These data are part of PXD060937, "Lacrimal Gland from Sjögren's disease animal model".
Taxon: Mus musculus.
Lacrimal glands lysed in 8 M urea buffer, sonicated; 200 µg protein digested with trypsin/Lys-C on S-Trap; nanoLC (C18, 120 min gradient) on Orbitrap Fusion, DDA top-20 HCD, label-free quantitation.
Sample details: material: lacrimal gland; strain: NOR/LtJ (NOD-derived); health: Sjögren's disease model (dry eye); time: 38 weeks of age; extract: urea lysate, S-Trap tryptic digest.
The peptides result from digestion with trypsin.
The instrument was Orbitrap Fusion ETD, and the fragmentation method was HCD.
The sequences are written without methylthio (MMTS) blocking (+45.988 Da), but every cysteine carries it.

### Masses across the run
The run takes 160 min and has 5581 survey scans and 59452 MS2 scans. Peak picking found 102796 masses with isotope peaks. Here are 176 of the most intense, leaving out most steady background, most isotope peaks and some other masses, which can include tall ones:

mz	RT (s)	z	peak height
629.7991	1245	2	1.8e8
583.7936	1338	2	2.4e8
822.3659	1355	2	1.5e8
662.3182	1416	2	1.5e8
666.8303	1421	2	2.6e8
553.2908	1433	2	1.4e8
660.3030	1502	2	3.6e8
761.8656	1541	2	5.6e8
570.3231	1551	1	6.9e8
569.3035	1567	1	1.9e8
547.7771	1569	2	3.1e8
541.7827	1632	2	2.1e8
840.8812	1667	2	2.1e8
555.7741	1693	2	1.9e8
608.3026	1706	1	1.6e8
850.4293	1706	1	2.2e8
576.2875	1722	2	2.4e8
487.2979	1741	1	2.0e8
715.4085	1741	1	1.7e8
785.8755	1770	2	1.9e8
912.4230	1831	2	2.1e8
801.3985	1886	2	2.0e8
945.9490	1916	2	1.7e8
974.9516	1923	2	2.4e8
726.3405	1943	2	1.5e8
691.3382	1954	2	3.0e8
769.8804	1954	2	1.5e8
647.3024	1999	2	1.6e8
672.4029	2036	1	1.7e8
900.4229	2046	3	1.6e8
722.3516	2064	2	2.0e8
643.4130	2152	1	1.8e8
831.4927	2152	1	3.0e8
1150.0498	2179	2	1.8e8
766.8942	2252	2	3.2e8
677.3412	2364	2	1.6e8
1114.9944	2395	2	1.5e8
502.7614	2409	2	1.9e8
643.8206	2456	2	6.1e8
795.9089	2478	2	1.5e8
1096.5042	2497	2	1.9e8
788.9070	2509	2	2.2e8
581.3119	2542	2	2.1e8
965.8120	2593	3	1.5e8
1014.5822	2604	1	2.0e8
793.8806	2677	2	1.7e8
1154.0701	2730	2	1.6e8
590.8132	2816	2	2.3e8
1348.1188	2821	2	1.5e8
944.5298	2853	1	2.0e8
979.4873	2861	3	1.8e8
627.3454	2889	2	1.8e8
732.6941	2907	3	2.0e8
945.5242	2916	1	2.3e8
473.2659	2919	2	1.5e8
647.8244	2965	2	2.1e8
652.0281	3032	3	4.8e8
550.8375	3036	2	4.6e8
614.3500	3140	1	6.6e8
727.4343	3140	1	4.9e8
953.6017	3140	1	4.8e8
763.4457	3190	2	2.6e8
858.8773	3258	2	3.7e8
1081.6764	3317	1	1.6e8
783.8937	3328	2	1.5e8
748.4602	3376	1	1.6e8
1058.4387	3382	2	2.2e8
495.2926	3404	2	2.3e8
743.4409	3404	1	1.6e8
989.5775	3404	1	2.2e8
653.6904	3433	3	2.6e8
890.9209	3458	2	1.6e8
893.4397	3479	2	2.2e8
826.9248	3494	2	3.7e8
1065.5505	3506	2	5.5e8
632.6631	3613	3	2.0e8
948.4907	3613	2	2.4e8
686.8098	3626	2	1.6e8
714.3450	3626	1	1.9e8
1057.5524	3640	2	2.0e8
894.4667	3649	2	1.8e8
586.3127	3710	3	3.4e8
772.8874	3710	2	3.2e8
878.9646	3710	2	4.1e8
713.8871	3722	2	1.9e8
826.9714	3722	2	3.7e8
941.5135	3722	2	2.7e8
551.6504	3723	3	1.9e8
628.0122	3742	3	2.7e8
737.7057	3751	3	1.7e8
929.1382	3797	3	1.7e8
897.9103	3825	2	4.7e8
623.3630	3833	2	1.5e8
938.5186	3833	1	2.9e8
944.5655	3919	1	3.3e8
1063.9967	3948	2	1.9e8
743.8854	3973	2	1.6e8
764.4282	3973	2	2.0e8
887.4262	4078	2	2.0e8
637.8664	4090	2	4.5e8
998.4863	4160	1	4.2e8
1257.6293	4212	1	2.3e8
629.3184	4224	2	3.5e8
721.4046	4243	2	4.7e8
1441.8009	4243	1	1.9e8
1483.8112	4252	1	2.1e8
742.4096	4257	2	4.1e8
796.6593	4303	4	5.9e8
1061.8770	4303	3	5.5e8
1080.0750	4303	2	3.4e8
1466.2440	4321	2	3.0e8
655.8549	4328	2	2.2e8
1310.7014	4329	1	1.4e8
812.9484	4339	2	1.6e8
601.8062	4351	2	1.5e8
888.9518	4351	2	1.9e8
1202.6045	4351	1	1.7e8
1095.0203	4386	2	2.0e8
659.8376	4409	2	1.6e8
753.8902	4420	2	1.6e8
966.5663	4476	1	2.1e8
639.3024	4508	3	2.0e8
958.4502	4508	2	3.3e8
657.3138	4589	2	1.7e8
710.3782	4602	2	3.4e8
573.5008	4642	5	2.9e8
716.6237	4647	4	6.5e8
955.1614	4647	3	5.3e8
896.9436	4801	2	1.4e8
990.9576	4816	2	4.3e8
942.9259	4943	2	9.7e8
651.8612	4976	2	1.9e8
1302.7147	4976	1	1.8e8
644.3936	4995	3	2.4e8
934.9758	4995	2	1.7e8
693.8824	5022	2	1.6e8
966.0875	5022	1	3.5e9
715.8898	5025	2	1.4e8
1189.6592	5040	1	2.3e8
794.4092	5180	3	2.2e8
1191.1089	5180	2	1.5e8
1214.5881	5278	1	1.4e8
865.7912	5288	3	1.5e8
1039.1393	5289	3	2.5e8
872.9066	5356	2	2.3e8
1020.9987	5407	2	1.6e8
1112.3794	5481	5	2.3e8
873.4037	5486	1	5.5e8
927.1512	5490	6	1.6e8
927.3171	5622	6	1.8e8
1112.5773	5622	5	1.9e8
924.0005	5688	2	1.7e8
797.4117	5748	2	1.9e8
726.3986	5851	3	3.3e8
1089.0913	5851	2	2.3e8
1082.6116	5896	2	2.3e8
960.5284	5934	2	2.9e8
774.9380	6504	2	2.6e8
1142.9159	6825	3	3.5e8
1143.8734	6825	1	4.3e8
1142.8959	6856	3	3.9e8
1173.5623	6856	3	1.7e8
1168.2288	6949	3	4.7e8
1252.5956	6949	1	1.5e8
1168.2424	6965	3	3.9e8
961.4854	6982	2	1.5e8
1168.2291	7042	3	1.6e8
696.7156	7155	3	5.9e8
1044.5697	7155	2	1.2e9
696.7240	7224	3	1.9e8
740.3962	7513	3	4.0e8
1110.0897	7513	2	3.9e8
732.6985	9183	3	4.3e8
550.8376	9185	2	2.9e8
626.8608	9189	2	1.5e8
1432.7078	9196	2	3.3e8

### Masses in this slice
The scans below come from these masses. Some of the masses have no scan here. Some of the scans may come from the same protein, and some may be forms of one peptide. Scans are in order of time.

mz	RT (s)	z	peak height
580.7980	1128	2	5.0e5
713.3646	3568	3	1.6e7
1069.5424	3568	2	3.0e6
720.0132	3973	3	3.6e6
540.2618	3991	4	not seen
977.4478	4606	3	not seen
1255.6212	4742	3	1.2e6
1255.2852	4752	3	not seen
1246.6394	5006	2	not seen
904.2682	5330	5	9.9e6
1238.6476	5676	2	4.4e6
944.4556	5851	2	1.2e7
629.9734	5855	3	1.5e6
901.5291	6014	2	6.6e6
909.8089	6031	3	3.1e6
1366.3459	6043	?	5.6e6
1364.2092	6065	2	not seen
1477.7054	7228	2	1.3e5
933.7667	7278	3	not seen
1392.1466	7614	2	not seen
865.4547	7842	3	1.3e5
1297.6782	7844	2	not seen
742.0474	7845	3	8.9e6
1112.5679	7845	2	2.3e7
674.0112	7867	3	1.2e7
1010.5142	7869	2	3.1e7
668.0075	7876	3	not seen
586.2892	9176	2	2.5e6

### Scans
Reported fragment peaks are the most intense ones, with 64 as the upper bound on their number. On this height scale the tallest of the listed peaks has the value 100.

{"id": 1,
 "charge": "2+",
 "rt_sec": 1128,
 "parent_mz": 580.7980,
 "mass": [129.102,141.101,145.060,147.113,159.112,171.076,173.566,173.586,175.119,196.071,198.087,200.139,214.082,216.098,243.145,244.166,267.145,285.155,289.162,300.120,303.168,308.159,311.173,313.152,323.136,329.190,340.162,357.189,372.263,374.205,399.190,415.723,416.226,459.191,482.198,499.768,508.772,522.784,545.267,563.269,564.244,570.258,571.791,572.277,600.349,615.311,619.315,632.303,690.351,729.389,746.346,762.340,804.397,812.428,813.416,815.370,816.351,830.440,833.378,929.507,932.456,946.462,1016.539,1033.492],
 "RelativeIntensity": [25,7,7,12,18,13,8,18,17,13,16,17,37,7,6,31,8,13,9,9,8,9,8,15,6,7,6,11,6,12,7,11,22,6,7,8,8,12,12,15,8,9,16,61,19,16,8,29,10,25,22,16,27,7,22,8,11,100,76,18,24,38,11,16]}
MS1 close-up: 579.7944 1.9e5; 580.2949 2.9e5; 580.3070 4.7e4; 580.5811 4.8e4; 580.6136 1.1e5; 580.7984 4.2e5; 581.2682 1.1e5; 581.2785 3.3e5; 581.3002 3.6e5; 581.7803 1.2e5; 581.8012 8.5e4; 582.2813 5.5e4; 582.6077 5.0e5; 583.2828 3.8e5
Shortlist:
1. GSSVTENNKPK, secure
Protein: Transport and Golgi organization protein 1 homolog (Mia3, Q8BI84)
Labelled peaks:
| m/z | ion |
|---|---|
| 129.10 | y1-H2O |
| 145.06 | b2 |
| 147.11 | y1 |
| 214.08 | b3-H2O |
| 244.17 | y2 |
| 313.15 | b4-H2O |
| 357.19 | int(NNK) |
| 372.26 | y3 |
| 415.72 | y7++ |
| 499.77 | y9-H2O++ |
| 508.77 | y9++ |
| 571.79 | prec-H2O++ |
| 572.28 | prec-NH3++ |
| 600.35 | y5 |
| 729.39 | y6 |
| 812.43 | y7-H2O |
| 813.42 | y7-NH3 |
| 830.44 | y7 |
| 929.51 | y8 |
| 1016.54 | y9 |

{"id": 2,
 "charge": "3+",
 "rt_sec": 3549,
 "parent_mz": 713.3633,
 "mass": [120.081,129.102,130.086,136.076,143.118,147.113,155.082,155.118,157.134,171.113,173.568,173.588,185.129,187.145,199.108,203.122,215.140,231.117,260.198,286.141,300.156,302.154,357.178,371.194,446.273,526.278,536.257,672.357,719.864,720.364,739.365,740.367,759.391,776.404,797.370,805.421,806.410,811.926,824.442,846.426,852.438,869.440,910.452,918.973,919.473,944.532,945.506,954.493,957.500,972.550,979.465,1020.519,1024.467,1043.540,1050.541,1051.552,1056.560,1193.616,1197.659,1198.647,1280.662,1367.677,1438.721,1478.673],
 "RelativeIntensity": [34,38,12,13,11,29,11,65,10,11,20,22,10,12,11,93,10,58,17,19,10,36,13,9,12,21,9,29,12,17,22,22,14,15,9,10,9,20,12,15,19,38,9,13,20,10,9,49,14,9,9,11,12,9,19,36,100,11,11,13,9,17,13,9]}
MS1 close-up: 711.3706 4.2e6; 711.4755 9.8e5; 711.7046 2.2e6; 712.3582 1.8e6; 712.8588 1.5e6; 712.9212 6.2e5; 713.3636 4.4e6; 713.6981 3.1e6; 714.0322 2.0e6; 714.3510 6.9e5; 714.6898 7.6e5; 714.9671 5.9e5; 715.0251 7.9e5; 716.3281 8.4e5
Shortlist:
1. VMAVDALASSHPLSSPADEIK, secure
Protein: Aminopeptidase N (Anpep, P97449)
Labelled peaks:
| m/z | ion |
|---|---|
| 129.10 | y1-H2O |
| 130.09 | y1-NH3 |
| 143.12 | int(AV-CO) |
| 147.11 | y1 |
| 157.13 | int(AL-CO) |
| 171.11 | int(AV) |
| 185.13 | int(AL) |
| 203.12 | a2 |
| 231.12 | b2 |
| 260.20 | y2 |
| 286.14 | int(AVD) |
| 300.16 | int(DAL) |
| 302.15 | b3 |
| 357.18 | int(AVDA) |
| 371.19 | y7-H2O++ |
| 672.36 | y6 |
| 719.86 | y14++ |
| 720.36 | y14++ isotope |
| 759.39 | y7 |
| 776.40 | y15++ |
| 811.93 | y16++ |
| 846.43 | y8 |
| 869.44 | y17++ |
| 910.45 | y18-NH3++ |
| 918.97 | y18++ |
| 919.47 | y18++ isotope |
| 954.49 | y19++ |
| 1056.56 | y10 |
| 1193.62 | y11 |
| 1280.66 | y12 |
| 1367.68 | y13 |
| 1438.72 | y14 |

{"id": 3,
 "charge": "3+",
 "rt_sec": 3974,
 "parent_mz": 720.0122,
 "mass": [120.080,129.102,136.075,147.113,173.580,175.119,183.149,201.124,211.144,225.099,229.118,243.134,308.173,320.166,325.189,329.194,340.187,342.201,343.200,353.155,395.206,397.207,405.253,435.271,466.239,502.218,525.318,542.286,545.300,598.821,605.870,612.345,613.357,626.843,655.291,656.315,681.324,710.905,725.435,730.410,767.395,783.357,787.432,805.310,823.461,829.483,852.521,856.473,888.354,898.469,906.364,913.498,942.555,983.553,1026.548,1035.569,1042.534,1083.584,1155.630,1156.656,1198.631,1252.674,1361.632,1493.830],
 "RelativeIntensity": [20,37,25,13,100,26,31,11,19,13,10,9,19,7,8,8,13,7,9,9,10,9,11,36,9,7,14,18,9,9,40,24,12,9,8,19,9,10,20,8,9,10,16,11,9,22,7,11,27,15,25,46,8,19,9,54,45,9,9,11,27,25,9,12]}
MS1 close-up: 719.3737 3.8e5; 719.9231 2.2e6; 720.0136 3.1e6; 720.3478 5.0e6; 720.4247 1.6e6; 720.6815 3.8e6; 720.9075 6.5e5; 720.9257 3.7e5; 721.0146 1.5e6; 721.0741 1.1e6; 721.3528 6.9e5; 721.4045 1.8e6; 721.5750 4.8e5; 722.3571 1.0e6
Shortlist:
1. VAHSFNCTPIEGMLSHQLK, secure
Protein: Proliferation-associated protein 2G4 (Pa2g4, P50580)
Labelled peaks:
| m/z | ion |
|---|---|
| 120.08 | imm(F) |
| 129.10 | y1-H2O |
| 147.11 | y1 |
| 308.17 | b3 |
| 340.19 | int(PIE) |
| 395.21 | b4 |
| 397.21 | int(PIEG) |
| 466.24 | int(LSHQ) |
| 502.22 | b9++ |
| 525.32 | y4 |
| 612.35 | y5 |
| 626.84 | y11++ |
| 656.32 | b6 |
| 725.44 | y6 |
| 805.31 | b7 |
| 856.47 | y7 |
| 888.35 | b8-H2O |
| 906.36 | b8 |
| 913.50 | y8 |
| 1042.53 | y9 |
| 1155.63 | y10 |
| 1252.67 | y11 |

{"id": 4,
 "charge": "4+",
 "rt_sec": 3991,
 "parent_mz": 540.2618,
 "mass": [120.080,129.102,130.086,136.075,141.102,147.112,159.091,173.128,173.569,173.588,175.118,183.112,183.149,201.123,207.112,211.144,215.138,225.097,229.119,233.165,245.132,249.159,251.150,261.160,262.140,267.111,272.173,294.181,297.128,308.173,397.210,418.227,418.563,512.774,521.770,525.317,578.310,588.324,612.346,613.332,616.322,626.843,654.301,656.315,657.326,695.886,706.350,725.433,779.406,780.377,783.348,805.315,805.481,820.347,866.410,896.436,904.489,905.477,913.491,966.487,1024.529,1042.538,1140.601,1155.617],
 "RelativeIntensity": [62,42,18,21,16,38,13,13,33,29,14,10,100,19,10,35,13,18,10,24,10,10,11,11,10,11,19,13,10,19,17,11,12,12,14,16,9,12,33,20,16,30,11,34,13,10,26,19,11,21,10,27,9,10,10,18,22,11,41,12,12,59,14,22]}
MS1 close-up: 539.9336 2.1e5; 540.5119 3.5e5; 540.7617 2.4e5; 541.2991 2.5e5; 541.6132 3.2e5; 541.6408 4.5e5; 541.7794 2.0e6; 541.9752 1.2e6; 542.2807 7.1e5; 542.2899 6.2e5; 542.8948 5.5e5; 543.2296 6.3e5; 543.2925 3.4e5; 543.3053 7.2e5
The same neutral mass as scan 3, at another charge and at about the same time. Shared peaks include that scan's y1, y4, y5, y6, y8, y9, y10 and y11++.
Shortlist:
1. VAHSFNCTPIEGMLSHQLK, secure
Protein: Proliferation-associated protein 2G4 (Pa2g4, P50580)
Labelled peaks:
| m/z | ion |
|---|---|
| 120.08 | imm(F) |
| 129.10 | y1-H2O |
| 130.09 | y1-NH3 |
| 147.11 | y1 |
| 308.17 | b3 |
| 397.21 | int(PIEG) |
| 418.23 | y11+++ |
| 418.56 | y11+++ isotope |
| 512.77 | y9-H2O++ |
| 521.77 | y9++ |
| 525.32 | y4 |
| 578.31 | y10++ |
| 612.35 | y5 |
| 626.84 | y11++ |
| 656.32 | b6 |
| 725.43 | y6 |
| 805.32 | b7 |
| 913.49 | y8 |
| 1024.53 | y9-H2O |
| 1042.54 | y9 |
| 1155.62 | y10 |

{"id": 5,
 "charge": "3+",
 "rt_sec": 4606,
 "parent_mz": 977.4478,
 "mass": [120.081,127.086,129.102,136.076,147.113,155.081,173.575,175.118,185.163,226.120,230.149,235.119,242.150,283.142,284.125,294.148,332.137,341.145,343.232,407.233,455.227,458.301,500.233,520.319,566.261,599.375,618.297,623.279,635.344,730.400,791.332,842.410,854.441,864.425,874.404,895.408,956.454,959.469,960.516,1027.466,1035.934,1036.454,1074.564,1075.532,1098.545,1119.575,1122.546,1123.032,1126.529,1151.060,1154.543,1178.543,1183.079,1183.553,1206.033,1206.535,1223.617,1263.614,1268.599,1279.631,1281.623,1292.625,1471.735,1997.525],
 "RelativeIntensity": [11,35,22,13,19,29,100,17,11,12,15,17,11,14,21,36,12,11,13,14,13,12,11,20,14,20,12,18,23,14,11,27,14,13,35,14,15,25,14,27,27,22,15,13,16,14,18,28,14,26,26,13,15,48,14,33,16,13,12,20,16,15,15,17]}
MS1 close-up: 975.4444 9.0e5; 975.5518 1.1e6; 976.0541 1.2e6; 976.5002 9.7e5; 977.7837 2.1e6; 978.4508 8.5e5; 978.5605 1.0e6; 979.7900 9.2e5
Shortlist:
1. GPEGPQGPP[Oxidation]GHVGPP[Oxidation]GPDECEILDIIM[Oxidation]K, uncertain
Protein: Collagen alpha-1(VI) chain (Col6a1, Q04857), if the peptide is right
Labelled peaks:
| m/z | ion |
|---|---|
| 127.09 | a2 |
| 129.10 | y1-H2O |
| 147.11 | y1 |
| 155.08 | b2 |
| 230.15 | y2-CH4SO |
| 283.14 | int(GPQ) |
| 284.13 | b3 |
| 294.15 | y2 |
| 341.15 | b4 |
| 343.23 | y3-CH4SO |
| 407.23 | y3 |
| 520.32 | y4 |
| 566.26 | b6 |
| 623.28 | b7 |
| 635.34 | y5 |
| 842.41 | y15-CH4SO++ |
| 874.40 | y15++ |
| 1027.47 | b11 |
| 1122.55 | y21-CH4SO++ |
| 1126.53 | b12 |
| 1154.54 | y21++ |
| 1183.55 | b13 |
| 1206.03 | b24++ |
| 1206.54 | b24++ isotope |
| 1268.60 | y10 |

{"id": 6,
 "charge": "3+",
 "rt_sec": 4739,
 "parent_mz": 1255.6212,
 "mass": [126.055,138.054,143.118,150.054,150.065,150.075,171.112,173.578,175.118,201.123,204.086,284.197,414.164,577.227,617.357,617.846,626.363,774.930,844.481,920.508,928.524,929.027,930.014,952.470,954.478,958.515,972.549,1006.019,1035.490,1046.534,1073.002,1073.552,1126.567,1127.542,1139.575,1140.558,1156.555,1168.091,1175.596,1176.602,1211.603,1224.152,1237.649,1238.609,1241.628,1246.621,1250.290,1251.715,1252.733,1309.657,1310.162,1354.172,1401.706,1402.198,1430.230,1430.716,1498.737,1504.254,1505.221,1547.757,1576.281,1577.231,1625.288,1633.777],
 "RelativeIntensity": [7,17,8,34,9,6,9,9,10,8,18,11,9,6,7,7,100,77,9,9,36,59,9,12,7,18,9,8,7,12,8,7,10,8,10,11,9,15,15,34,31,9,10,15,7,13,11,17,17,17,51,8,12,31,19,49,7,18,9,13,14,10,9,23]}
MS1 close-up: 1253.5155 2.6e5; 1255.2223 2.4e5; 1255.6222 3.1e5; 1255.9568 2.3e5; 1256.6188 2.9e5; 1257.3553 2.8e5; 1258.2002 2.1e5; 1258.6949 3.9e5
Shortlist:
1. GLLSQN[Deamidated]GSFGPSPVSGGECSPPLPAEPPGRPLSATLSR with an M+1 precursor, favoured
2. GLLSQNGSFGPSPVSGGECSPPLPAEPPGRPLSATLSR with an M+2 precursor, outside chance
Protein: Transport and Golgi organization protein 1 homolog (Mia3, Q8BI84)
Labelled peaks, assuming the first:
| m/z | ion |
|---|---|
| 143.12 | a2 |
| 171.11 | b2 |
| 175.12 | y1 |
| 284.20 | b3 |
| 617.36 | y12-H2O++ |
| 617.85 | y12-NH3++ |
| 626.36 | y12++ |
| 774.93 | y15++ |
| 844.48 | y8 |
| 928.52 | y18++ |
| 929.03 | y18++ isotope |
| 1046.53 | y20++ |
| 1139.58 | y22++ |
| 1168.09 | y23++ |
| 1211.60 | y24++ |
| 1251.72 | y12 |
| 1309.66 | y26++ |
| 1310.16 | y26++ isotope |
| 1401.71 | y28++ |
| 1402.20 | y28++ isotope |
| 1430.23 | y29++ |

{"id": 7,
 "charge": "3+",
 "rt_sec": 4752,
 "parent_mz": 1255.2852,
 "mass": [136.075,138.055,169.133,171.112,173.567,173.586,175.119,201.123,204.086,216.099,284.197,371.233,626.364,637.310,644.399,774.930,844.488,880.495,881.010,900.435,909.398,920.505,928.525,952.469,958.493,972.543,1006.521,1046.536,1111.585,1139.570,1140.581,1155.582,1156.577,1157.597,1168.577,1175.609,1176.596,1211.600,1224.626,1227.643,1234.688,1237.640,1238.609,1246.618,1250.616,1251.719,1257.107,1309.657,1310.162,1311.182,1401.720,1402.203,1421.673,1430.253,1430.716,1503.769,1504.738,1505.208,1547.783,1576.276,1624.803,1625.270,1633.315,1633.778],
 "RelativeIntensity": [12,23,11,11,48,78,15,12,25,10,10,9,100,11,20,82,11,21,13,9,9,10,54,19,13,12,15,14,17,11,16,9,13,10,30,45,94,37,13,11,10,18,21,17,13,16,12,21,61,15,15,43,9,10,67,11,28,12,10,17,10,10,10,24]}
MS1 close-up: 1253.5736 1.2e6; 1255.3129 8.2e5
Shortlist:
1. GLLSQN[Deamidated]GSFGPSPVSGGECSPPLPAEPPGRPLSATLSR, probable
Protein: Transport and Golgi organization protein 1 homolog (Mia3, Q8BI84)
Labelled peaks:
| m/z | ion |
|---|---|
| 171.11 | b2 |
| 175.12 | y1 |
| 284.20 | b3 |
| 371.23 | b4 |
| 626.36 | y12++ |
| 774.93 | y15++ |
| 844.49 | y8 |
| 928.53 | y18++ |
| 1046.54 | y20++ |
| 1139.57 | y22++ |
| 1211.60 | y24++ |
| 1234.69 | y12-NH3 |
| 1251.72 | y12 |
| 1309.66 | y26++ |
| 1310.16 | y26++ isotope |
| 1401.72 | y28++ |
| 1503.77 | y30++ |

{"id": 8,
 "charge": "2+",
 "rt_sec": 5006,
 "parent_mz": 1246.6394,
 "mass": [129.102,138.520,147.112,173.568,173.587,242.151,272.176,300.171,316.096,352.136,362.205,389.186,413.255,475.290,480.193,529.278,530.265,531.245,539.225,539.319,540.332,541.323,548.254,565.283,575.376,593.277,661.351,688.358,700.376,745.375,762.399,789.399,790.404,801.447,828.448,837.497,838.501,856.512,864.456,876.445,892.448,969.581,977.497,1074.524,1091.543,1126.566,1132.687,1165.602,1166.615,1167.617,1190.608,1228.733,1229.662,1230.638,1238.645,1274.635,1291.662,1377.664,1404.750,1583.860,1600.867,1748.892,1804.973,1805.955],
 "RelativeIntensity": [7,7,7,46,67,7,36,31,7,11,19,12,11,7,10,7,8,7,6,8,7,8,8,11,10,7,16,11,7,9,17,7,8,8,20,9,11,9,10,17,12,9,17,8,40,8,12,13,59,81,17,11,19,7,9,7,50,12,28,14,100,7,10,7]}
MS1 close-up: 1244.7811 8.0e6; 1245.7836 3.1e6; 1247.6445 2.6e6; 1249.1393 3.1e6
Shortlist:
1. WILQM[Oxidation]GFPVITVNTNTGEISQK, probable
Protein: Aminopeptidase N (Anpep, P97449)
Labelled peaks:
| m/z | ion |
|---|---|
| 129.10 | y1-H2O |
| 147.11 | y1 |
| 242.15 | int(LQ) |
| 272.18 | a2 |
| 300.17 | b2 |
| 352.14 | int(M[Oxidation]GF) |
| 362.21 | y3 |
| 389.19 | int(LQM[Oxidation]) |
| 413.26 | b3 |
| 475.29 | y4 |
| 480.19 | int(QM[Oxidation]GF) |
| 541.32 | b4 |
| 661.35 | y6 |
| 688.36 | b5 |
| 745.38 | b6 |
| 762.40 | y7 |
| 828.45 | b7-CH4SO |
| 864.46 | a7 |
| 876.45 | y8 |
| 892.45 | b7 |
| 977.50 | y9 |
| 1074.52 | y10-NH3 |
| 1091.54 | y10 |
| 1190.61 | y11 |
| 1274.64 | y12-NH3 |
| 1291.66 | y12 |
| 1404.75 | y13 |
| 1583.86 | y15-NH3 |
| 1600.87 | y15 |
| 1804.97 | y17 |

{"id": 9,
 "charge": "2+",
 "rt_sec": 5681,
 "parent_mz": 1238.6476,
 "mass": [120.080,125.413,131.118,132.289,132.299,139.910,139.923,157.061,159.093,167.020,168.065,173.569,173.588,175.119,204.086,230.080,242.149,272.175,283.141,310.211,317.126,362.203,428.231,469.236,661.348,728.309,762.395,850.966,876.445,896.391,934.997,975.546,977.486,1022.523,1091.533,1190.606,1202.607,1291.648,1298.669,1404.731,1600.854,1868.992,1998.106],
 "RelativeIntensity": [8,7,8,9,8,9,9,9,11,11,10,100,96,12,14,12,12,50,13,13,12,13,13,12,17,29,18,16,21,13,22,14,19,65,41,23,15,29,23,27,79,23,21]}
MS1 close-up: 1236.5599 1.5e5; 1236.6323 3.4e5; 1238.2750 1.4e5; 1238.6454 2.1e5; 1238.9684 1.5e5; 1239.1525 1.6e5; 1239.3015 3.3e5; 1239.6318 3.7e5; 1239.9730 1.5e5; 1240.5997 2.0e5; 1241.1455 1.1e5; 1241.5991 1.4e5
Against scan 8, the neutral mass is about 15.98 Da lighter. Recurring here: that scan's y3, y6, y7, y9, y10, y11, y12 and y13. Shifted by that mass: scan 8's b7 to 876.45.
Shortlist:
1. WILQMGFPVITVNTNTGEISQK, probable
Protein: Aminopeptidase N (Anpep, P97449)
Labelled peaks:
| m/z | ion |
|---|---|
| 120.08 | imm(F) |
| 159.09 | imm(W) |
| 272.18 | a2 |
| 310.21 | int(PVI) |
| 317.13 | int(QMG) |
| 362.20 | y3 |
| 661.35 | y6 |
| 762.40 | y7 |
| 876.45 | b7 |
| 977.49 | y9 |
| 1091.53 | y10 |
| 1190.61 | y11 |
| 1291.65 | y12 |
| 1404.73 | y13 |
| 1600.85 | b14 |

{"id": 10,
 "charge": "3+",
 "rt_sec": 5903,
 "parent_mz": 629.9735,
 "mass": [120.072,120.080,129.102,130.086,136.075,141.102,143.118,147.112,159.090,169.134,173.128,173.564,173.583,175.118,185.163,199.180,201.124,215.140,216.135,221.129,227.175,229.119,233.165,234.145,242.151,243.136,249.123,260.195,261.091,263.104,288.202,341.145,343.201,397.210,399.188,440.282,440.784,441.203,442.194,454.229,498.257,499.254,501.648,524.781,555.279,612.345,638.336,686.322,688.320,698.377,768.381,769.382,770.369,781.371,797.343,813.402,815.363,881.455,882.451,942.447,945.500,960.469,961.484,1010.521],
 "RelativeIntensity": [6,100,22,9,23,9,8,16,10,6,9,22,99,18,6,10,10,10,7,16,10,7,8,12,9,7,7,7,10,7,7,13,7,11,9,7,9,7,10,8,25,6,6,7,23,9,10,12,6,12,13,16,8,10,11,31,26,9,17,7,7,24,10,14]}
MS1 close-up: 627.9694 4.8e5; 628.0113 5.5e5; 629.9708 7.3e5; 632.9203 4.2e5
Shortlist:
1. TPDQIMELFDSITYSK, secure
Protein: Aminopeptidase N (Anpep, P97449)
Labelled peaks:
| m/z | ion |
|---|---|
| 120.08 | imm(F) |
| 129.10 | y1-H2O |
| 130.09 | y1-NH3 |
| 136.08 | imm(Y) |
| 147.11 | y1 |
| 216.14 | y2-H2O |
| 234.15 | y2 |
| 341.15 | int(PDQ) |
| 397.21 | y3 |
| 442.19 | b4 |
| 454.23 | int(PDQI) |
| 498.26 | y4 |
| 555.28 | b5 |
| 686.32 | b6 |
| 698.38 | y6 |
| 813.40 | y7 |
| 815.36 | b7 |
| 960.47 | y8 |

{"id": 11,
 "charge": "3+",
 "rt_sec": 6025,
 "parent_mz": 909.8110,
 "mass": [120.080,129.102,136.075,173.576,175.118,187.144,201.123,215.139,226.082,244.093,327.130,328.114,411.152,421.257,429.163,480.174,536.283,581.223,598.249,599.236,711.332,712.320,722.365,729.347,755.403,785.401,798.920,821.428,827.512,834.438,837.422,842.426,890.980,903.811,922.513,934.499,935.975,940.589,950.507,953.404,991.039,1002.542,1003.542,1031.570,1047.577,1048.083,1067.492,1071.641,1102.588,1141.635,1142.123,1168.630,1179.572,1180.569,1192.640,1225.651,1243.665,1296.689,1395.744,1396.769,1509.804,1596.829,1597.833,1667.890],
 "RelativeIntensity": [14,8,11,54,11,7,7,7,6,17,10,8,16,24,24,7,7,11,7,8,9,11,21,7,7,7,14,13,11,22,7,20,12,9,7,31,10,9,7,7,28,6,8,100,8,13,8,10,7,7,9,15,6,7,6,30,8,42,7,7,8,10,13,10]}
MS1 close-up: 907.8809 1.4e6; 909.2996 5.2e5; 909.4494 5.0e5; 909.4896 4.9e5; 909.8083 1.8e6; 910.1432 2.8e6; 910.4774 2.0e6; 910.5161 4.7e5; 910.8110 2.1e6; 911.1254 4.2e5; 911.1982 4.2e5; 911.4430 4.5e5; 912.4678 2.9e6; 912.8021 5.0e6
Shortlist:
1. QDTTSTIISIASNVAGHPLVWDFVR, secure
Protein: Aminopeptidase N (Anpep, P97449)
Labelled peaks:
| m/z | ion |
|---|---|
| 120.08 | imm(F) |
| 175.12 | y1 |
| 187.14 | int(TI-CO) |
| 201.12 | int(IS) |
| 215.14 | int(TI) |
| 226.08 | b2-H2O |
| 244.09 | b2 |
| 327.13 | b3-H2O |
| 328.11 | b3-NH3 |
| 421.26 | y3 |
| 429.16 | b4-NH3 |
| 536.28 | y4 |
| 722.37 | y5 |
| 729.35 | b7-H2O |
| 755.40 | y13++ |
| 798.92 | y14++ |
| 821.43 | y6 |
| 834.44 | y15++ |
| 842.43 | b8-H2O |
| 890.98 | y16++ |
| 903.81 | prec-H2O+++ |
| 991.04 | y18++ |
| 1003.54 | b20++ |
| 1031.57 | y8 |
| 1047.58 | y19++ |
| 1048.08 | y19++ isotope |
| 1141.64 | y21++ |
| 1168.63 | y9 |
| 1225.65 | y10 |
| 1296.69 | y11 |
| 1395.74 | y12 |
| 1509.80 | y13 |
| 1596.83 | y14 |
| 1597.83 | y14 isotope |

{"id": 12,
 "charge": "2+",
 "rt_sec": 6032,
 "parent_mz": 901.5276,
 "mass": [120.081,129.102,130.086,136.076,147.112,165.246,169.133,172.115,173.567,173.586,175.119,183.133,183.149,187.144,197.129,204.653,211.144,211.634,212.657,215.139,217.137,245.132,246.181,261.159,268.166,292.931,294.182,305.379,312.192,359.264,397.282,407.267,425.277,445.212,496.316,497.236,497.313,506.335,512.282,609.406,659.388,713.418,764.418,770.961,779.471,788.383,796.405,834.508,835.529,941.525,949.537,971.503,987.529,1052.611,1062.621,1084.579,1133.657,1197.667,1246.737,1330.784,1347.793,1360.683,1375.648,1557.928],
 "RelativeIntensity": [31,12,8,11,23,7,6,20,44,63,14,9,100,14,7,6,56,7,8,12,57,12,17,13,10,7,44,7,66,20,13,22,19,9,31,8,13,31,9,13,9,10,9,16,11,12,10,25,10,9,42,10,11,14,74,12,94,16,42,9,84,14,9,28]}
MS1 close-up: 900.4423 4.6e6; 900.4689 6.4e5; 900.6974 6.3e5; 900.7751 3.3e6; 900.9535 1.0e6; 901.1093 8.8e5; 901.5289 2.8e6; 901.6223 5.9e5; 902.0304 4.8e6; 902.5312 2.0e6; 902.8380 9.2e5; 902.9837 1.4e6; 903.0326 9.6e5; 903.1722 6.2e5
Shortlist:
1. MIPITLALDNTLFLVK, secure
Protein: Aminopeptidase N (Anpep, P97449)
Labelled peaks:
| m/z | ion |
|---|---|
| 120.08 | imm(F) |
| 129.10 | y1-H2O |
| 130.09 | y1-NH3 |
| 147.11 | y1 |
| 183.15 | int(IP-CO) |
| 187.14 | int(IT-CO) |
| 197.13 | int(IT-H2O) |
| 211.14 | int(IP) |
| 215.14 | int(IT) |
| 217.14 | a2 |
| 245.13 | b2 |
| 246.18 | y2 |
| 261.16 | int(LF) |
| 294.18 | int(PIT-H2O) |
| 312.19 | int(PIT) |
| 359.26 | y3 |
| 425.28 | int(IPIT) |
| 496.32 | int(PITLA) |
| 506.34 | y4 |
| 770.96 | y14-NH3++ |
| 779.47 | y14++ |
| 834.51 | y7 |
| 949.54 | y8 |
| 1062.62 | y9 |
| 1133.66 | y10 |
| 1246.74 | y11 |
| 1347.79 | y12 |
| 1557.93 | y14 |

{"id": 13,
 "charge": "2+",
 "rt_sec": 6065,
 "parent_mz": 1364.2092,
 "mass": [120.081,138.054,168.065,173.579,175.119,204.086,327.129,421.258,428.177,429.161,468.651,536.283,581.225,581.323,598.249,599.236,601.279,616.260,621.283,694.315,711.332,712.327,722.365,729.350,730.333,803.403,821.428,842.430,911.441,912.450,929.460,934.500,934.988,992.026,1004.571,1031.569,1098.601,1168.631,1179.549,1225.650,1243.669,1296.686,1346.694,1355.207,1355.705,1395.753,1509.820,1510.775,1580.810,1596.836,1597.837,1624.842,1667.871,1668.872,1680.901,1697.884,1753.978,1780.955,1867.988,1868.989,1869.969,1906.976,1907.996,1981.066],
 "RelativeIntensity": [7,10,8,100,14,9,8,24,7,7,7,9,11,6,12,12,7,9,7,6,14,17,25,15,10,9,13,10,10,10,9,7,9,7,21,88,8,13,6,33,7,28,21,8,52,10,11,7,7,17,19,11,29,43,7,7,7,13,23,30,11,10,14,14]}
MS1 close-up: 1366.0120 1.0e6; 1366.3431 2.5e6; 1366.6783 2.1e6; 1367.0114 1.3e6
The same neutral mass as scan 11, at another charge. Shared peaks include that scan's y5, y6, y8, y9, y10, y11, y12 and y14.
Shortlist:
1. QDTTSTIISIASNVAGHPLVWDFVR, secure
Protein: Aminopeptidase N (Anpep, P97449)
Labelled peaks:
| m/z | ion |
|---|---|
| 120.08 | imm(F) |
| 175.12 | y1 |
| 327.13 | b3-H2O |
| 421.26 | y3 |
| 428.18 | b4-H2O |
| 429.16 | b4-NH3 |
| 536.28 | y4 |
| 616.26 | b6-H2O |
| 722.37 | y5 |
| 729.35 | b7-H2O |
| 730.33 | b7-NH3 |
| 821.43 | y6 |
| 842.43 | b8-H2O |
| 929.46 | b9-H2O |
| 1031.57 | y8 |
| 1168.63 | y9 |
| 1225.65 | y10 |
| 1296.69 | y11 |
| 1355.21 | prec-H2O++ |
| 1355.71 | prec-NH3++ |
| 1395.75 | y12 |
| 1596.84 | y14 |
| 1597.84 | y14 isotope |
| 1667.87 | y15 |
| 1668.87 | y15 isotope |
| 1780.96 | y16 |
| 1867.99 | y17 |
| 1868.99 | y17 isotope |
| 1906.98 | b19 |
| 1981.07 | y18 |

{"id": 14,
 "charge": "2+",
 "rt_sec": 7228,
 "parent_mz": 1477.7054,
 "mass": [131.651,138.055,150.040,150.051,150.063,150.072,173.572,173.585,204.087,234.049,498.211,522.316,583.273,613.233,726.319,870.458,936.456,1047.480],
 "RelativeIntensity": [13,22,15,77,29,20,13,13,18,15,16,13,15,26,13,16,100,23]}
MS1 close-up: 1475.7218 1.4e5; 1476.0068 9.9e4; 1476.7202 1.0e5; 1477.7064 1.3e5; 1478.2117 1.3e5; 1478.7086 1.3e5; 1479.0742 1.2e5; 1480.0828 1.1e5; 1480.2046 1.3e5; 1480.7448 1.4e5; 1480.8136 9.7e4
Shortlist: no reliable match

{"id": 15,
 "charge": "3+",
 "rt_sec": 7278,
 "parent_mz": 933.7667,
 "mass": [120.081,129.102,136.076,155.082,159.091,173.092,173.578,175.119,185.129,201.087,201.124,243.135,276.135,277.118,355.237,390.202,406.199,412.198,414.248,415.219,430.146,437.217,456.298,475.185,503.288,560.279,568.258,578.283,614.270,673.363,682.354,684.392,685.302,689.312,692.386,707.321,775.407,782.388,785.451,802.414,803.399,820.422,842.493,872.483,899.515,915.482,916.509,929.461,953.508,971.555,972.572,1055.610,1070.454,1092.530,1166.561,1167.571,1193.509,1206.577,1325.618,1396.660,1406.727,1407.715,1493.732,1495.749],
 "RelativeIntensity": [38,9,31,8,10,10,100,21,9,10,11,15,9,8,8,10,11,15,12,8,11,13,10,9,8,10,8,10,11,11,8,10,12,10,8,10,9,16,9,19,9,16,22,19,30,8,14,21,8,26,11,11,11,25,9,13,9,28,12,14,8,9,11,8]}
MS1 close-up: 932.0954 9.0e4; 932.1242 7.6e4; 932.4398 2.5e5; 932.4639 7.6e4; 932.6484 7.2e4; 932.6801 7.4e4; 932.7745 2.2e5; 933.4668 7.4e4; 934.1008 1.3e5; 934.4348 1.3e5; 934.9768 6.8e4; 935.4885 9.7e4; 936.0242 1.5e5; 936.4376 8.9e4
Shortlist:
1. EAEYM[Oxidation]PWQAALSSLNYFTLMFDR, probable
Protein: Aminopeptidase N (Anpep, P97449)
Labelled peaks:
| m/z | ion |
|---|---|
| 120.08 | imm(F) |
| 136.08 | imm(Y) |
| 159.09 | imm(W) |
| 173.09 | a2 |
| 175.12 | y1 |
| 201.09 | b2 |
| 412.20 | int(PWQ) |
| 437.22 | y3 |
| 475.19 | b4-H2O |
| 568.26 | y4 |
| 782.39 | y6 |
| 929.46 | y7 |
| 1092.53 | y8 |
| 1193.51 | b10 |
| 1206.58 | y9 |
| 1493.73 | y12 |

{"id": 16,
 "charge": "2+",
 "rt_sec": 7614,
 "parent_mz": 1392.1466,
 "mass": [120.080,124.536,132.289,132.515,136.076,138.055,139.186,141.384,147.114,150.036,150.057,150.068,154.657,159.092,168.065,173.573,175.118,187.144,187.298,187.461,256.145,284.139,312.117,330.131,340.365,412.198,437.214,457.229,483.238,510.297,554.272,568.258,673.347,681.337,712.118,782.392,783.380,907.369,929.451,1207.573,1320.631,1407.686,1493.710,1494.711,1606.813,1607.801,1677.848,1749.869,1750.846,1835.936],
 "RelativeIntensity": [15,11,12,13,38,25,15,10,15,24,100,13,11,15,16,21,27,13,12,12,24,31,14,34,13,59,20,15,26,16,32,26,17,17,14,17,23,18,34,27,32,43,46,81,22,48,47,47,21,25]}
Against scan 15, this peptide measures about 16.00 Da lighter. The peaks in common include scan 15's y1, y3, y4, y6, y7 and y12.
Shortlist:
1. EAEYMPWQAALSSLNYFTLMFDR, secure
Protein: Aminopeptidase N (Anpep, P97449)
Labelled peaks:
| m/z | ion |
|---|---|
| 120.08 | imm(F) |
| 136.08 | imm(Y) |
| 159.09 | imm(W) |
| 175.12 | y1 |
| 312.12 | b3-H2O |
| 330.13 | b3 |
| 412.20 | int(PWQ) |
| 437.21 | y3 |
| 483.24 | int(PWQA) |
| 554.27 | int(PWQAA) |
| 568.26 | y4 |
| 681.34 | y5 |
| 782.39 | y6 |
| 907.37 | b7 |
| 929.45 | y7 |
| 1493.71 | y12 |
| 1494.71 | y12 isotope |
| 1606.81 | y13 |
| 1677.85 | y14 |

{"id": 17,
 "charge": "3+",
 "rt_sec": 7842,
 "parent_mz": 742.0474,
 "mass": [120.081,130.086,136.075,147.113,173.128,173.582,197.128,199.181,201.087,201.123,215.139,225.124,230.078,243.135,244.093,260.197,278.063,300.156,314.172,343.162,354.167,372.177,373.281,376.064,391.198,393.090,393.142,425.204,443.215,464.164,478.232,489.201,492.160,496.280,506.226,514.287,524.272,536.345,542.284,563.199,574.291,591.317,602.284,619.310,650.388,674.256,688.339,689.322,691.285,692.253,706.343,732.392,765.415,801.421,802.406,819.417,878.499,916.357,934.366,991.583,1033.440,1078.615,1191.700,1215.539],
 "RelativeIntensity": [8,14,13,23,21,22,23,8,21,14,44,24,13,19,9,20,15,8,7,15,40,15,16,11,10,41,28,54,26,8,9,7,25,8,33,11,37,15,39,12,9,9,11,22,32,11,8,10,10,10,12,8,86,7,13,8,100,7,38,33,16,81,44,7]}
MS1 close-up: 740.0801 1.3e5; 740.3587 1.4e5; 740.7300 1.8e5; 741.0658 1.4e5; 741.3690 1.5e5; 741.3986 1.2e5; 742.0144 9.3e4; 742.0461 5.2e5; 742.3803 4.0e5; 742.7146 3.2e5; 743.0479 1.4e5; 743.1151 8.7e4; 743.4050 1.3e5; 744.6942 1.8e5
Shortlist:
1. ELEAVCQDVLSLLDNYLIK, secure
Protein: 14-3-3 protein gamma (Ywhag, P61982)
Labelled peaks:
| m/z | ion |
|---|---|
| 130.09 | y1-NH3 |
| 136.08 | imm(Y) |
| 147.11 | y1 |
| 173.13 | int(LS-CO) |
| 201.09 | int(EA) |
| 201.12 | int(LS) |
| 215.14 | a2 |
| 225.12 | b2-H2O |
| 230.08 | int(DN) |
| 243.14 | b2 |
| 244.09 | int(QD) |
| 260.20 | y2 |
| 278.06 | int(CQ) |
| 300.16 | int(EAV) |
| 314.17 | int(LEA) |
| 343.16 | int(QDV) |
| 354.17 | b3-H2O |
| 372.18 | b3 |
| 373.28 | y3 |
| 391.20 | int(NYL) |
| 393.09 | int(CQD) |
| 393.14 | int(DNY) |
| 425.20 | b4-H2O |
| 443.22 | b4 |
| 492.16 | int(VCQD) |
| 506.23 | int(LDNY) |
| 514.29 | a5 |
| 524.27 | b5-H2O |
| 536.35 | y4 |
| 542.28 | b5 |
| 650.39 | y5 |
| 691.29 | b6 |
| 765.42 | y6 |
| 878.50 | y7 |
| 916.36 | b8-H2O |
| 934.37 | b8 |
| 991.58 | y8 |
| 1033.44 | b9 |
| 1078.62 | y9 |
| 1191.70 | y10 |
| 1215.54 | b11-H2O |

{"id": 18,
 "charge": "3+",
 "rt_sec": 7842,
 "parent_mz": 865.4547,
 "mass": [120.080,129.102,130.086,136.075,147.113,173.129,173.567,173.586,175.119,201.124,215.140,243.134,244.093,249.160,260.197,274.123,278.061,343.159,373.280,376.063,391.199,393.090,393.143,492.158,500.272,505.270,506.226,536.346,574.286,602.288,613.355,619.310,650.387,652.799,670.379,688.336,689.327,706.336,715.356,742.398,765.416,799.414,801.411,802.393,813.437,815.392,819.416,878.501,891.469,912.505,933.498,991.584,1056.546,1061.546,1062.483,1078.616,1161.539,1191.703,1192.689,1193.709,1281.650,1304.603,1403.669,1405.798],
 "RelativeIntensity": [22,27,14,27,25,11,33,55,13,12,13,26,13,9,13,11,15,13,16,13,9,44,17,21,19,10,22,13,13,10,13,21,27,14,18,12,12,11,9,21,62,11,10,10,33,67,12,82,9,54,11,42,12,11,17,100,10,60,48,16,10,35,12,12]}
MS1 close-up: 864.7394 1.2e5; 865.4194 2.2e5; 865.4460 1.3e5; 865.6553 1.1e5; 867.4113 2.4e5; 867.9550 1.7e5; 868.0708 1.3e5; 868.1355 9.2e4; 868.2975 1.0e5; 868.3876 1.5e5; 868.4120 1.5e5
Compared with scan 17, this peptide measures about 370.22 Da heavier. Shared peaks include scan 17's y3, y4, y5, y6, y7, y8, y9 and y10. Shifted by that mass: that scan's b2 to 613.36 (b5 here), b3 to 742.40 (b6 here), b4 to 813.44 (b7 here), b5 to 912.51 (b8 here), b8 to 1304.60 (b11 here).
Shortlist:
1. IEKELEAVCQDVLSLLDNYLIK, secure
Protein: 14-3-3 protein gamma (Ywhag, P61982)
Labelled peaks:
| m/z | ion |
|---|---|
| 129.10 | y1-H2O |
| 130.09 | y1-NH3 |
| 136.08 | imm(Y) |
| 147.11 | y1 |
| 173.13 | int(LS-CO) |
| 201.12 | int(LS) |
| 215.14 | a2 |
| 243.13 | b2 |
| 244.09 | int(QD) |
| 260.20 | y2 |
| 278.06 | int(CQ) |
| 343.16 | int(QDV) |
| 373.28 | y3 |
| 391.20 | int(NYL) |
| 393.09 | int(CQD) |
| 393.14 | int(DNY) |
| 492.16 | int(VCQD) |
| 500.27 | b4 |
| 506.23 | int(LDNY) |
| 536.35 | y4 |
| 613.36 | b5 |
| 650.39 | y5 |
| 652.80 | b11++ |
| 742.40 | b6 |
| 765.42 | y6 |
| 802.39 | b14++ |
| 813.44 | b7 |
| 878.50 | y7 |
| 891.47 | y15++ |
| 912.51 | b8 |
| 991.58 | y8 |
| 1078.62 | y9 |
| 1191.70 | y10 |
| 1304.60 | b11 |
| 1403.67 | b12 |
| 1405.80 | y12 |

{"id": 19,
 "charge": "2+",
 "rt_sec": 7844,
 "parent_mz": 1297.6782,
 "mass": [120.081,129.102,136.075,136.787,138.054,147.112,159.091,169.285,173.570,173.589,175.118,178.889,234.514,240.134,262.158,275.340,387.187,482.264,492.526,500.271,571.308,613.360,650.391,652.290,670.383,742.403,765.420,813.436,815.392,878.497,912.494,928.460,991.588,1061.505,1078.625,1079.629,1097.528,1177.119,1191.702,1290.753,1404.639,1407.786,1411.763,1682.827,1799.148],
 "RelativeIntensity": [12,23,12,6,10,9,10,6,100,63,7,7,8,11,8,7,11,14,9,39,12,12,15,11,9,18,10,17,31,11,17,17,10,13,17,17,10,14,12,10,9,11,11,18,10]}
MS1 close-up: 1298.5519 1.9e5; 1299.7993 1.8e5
Same neutral mass as scan 18, in a different charge state and at about the same time. Recurring here: that scan's b8, y1, y5, y6, y7, y8, y9 and y10.
Shortlist:
1. IEKELEAVCQDVLSLLDNYLIK, secure
Protein: 14-3-3 protein gamma (Ywhag, P61982)
Labelled peaks:
| m/z | ion |
|---|---|
| 129.10 | y1-H2O |
| 136.08 | imm(Y) |
| 147.11 | y1 |
| 387.19 | int(EKE) |
| 482.26 | b4-H2O |
| 500.27 | b4 |
| 613.36 | b5 |
| 650.39 | y5 |
| 742.40 | b6 |
| 765.42 | y6 |
| 813.44 | b7 |
| 878.50 | y7 |
| 912.49 | b8 |
| 991.59 | y8 |
| 1061.51 | b9 |
| 1078.63 | y9 |
| 1079.63 | y9 isotope |
| 1191.70 | y10 |
| 1290.75 | y11 |
| 1682.83 | y14 |

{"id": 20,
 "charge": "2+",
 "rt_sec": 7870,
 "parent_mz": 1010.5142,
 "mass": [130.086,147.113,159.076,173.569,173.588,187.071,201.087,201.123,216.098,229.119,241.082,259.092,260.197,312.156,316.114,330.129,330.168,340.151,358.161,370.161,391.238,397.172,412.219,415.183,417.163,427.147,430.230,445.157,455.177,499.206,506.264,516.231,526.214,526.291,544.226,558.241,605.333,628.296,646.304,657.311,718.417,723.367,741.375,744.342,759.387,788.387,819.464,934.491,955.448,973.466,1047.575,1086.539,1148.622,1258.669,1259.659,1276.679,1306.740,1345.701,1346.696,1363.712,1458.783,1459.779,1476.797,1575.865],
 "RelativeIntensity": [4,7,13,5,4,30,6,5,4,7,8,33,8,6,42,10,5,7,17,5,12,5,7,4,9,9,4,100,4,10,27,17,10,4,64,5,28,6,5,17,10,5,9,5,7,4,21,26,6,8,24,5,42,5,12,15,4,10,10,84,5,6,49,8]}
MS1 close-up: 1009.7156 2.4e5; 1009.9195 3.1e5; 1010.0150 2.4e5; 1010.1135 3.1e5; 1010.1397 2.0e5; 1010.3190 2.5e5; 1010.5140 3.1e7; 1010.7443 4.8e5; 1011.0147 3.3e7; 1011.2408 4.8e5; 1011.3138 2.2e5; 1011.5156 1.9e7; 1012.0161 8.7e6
Shortlist:
1. DAEEVISQTIDTIVDMIK, secure
Protein: Collagen alpha-1(VI) chain (Col6a1, Q04857)
Labelled peaks:
| m/z | ion |
|---|---|
| 130.09 | y1-NH3 |
| 147.11 | y1 |
| 159.08 | a2 |
| 187.07 | b2 |
| 201.09 | int(AE) |
| 201.12 | int(IS) |
| 216.10 | int(SQ) |
| 229.12 | int(EV) |
| 241.08 | int(EE-H2O) |
| 259.09 | int(EE) |
| 260.20 | y2 |
| 312.16 | int(TID-H2O) |
| 316.11 | b3 |
| 330.13 | int(AEE) |
| 330.17 | int(TID) |
| 340.15 | int(EEV-H2O) |
| 358.16 | int(EEV) |
| 391.24 | y3 |
| 417.16 | a4 |
| 427.15 | b4-H2O |
| 430.23 | int(ISQT) |
| 445.16 | b4 |
| 506.26 | y4 |
| 516.23 | a5 |
| 526.21 | b5-H2O |
| 544.23 | b5 |
| 605.33 | y5 |
| 657.31 | b6 |
| 718.42 | y6 |
| 744.34 | b7 |
| 819.46 | y7 |
| 934.49 | y8 |
| 1047.58 | y9 |
| 1086.54 | b10 |
| 1148.62 | y10 |
| 1258.67 | y11-H2O |
| 1259.66 | y11-NH3 |
| 1276.68 | y11 |
| 1345.70 | y12-H2O |
| 1346.70 | y12-NH3 |
| 1363.71 | y12 |
| 1458.78 | y13-H2O |
| 1459.78 | y13-NH3 |
| 1476.80 | y13 |
| 1575.87 | y14 |

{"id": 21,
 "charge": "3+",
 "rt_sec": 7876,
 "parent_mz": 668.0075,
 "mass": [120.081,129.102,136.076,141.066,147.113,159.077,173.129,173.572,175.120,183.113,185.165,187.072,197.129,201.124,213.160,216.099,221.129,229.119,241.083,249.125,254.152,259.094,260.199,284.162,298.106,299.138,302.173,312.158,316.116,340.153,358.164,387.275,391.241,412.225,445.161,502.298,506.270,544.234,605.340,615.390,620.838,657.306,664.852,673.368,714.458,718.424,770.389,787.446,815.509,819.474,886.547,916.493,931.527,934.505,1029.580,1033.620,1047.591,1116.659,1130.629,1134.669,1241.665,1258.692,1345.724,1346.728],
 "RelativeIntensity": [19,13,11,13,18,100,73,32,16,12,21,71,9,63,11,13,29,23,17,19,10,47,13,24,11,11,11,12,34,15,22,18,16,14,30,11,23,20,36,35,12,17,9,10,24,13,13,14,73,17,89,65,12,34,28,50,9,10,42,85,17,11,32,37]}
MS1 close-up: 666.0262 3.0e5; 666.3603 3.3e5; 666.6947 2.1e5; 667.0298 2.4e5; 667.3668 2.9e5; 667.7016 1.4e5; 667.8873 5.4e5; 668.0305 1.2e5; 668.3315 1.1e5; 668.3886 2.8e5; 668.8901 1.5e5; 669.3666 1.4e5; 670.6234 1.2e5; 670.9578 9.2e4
Shortlist: unassigned

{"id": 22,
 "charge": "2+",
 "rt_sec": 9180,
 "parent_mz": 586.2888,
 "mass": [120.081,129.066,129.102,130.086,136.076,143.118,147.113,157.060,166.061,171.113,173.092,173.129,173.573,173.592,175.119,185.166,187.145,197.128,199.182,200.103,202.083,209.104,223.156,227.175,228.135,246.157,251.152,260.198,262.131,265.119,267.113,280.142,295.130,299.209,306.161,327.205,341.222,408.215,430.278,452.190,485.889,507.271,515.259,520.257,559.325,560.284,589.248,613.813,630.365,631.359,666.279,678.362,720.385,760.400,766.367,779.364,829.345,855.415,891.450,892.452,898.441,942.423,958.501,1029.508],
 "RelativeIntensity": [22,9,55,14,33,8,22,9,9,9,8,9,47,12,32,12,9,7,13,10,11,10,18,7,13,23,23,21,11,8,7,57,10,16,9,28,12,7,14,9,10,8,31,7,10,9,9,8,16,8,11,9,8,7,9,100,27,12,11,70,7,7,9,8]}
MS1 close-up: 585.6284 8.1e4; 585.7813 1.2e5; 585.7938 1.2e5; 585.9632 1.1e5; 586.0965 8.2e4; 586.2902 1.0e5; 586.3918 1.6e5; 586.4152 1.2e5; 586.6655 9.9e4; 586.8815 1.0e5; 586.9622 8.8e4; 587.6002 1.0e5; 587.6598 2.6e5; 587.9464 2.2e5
Shortlist:
1. AAHLCAEAALR, secure
Protein: Proliferation-associated protein 2G4 (Pa2g4, P50580)
Labelled peaks:
| m/z | ion |
|---|---|
| 175.12 | y1 |
| 262.13 | b3-H2O |
| 280.14 | b3 |
| 430.28 | y4 |
| 515.26 | y9++ |
| 559.33 | y5 |
| 630.37 | y6 |
| 779.36 | y7 |
| 892.45 | y8 |
| 1029.51 | y9 |

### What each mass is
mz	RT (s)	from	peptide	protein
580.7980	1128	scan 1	GSSVTENNKPK	Mia3
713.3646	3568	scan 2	VMAVDALASSHPLSSPADEIK	Anpep
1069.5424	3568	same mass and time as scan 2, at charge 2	VMAVDALASSHPLSSPADEIK	Anpep
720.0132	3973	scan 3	VAHSFNCTPIEGMLSHQLK	Pa2g4
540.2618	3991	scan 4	VAHSFNCTPIEGMLSHQLK	Pa2g4
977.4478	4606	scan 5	GPEGPQGPP[Oxidation]GHVGPP[Oxidation]GPDECEILDIIM[Oxidation]K (uncertain)	Col6a1, if the peptide is right
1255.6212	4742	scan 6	GLLSQN[Deamidated]GSFGPSPVSGGECSPPLPAEPPGRPLSATLSR with an M+1 precursor (uncertain)	Mia3
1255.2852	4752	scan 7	GLLSQN[Deamidated]GSFGPSPVSGGECSPPLPAEPPGRPLSATLSR	Mia3
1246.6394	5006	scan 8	WILQM[Oxidation]GFPVITVNTNTGEISQK	Anpep
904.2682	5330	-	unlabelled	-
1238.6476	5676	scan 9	WILQMGFPVITVNTNTGEISQK	Anpep
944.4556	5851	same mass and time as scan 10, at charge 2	TPDQIMELFDSITYSK	Anpep
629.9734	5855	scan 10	TPDQIMELFDSITYSK	Anpep
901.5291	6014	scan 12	MIPITLALDNTLFLVK	Anpep
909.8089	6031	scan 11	QDTTSTIISIASNVAGHPLVWDFVR	Anpep
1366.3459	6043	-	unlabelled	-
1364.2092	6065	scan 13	QDTTSTIISIASNVAGHPLVWDFVR	Anpep
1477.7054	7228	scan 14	unlabelled	-
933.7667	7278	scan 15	EAEYM[Oxidation]PWQAALSSLNYFTLMFDR	Anpep
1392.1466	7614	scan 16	EAEYMPWQAALSSLNYFTLMFDR	Anpep
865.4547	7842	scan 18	IEKELEAVCQDVLSLLDNYLIK	Ywhag
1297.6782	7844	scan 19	IEKELEAVCQDVLSLLDNYLIK	Ywhag
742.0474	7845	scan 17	ELEAVCQDVLSLLDNYLIK	Ywhag
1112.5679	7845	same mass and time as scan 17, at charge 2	ELEAVCQDVLSLLDNYLIK	Ywhag
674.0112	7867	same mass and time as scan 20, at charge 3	DAEEVISQTIDTIVDMIK	Col6a1
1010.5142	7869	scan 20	DAEEVISQTIDTIVDMIK	Col6a1
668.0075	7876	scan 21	unlabelled	-
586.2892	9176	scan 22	AAHLCAEAALR	Pa2g4

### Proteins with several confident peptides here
- Scans 1, 6 and 7: 2 peptides of Transport and Golgi organization protein 1 homolog (Mia3, Q8BI84). These scans cover residues 548-558 and 1686-1723 of its 1930 residues.
- Scans 2, 8, 9, 10, 11, 12, 13, 15 and 16: 6 peptides of Aminopeptidase N (Anpep, P97449). These scans cover residues 442-478, 543-564, 672-710 and 856-880 of its 966 residues.
- Scans 3, 4 and 22: 2 peptides of Proliferation-associated protein 2G4 (Pa2g4, P50580). These scans cover residues 145-155 and 173-191 of its 394 residues.
- Scans 17, 18 and 19: 2 peptides of 14-3-3 protein gamma (Ywhag, P61982). These scans cover residues 89-110 of its 247 residues.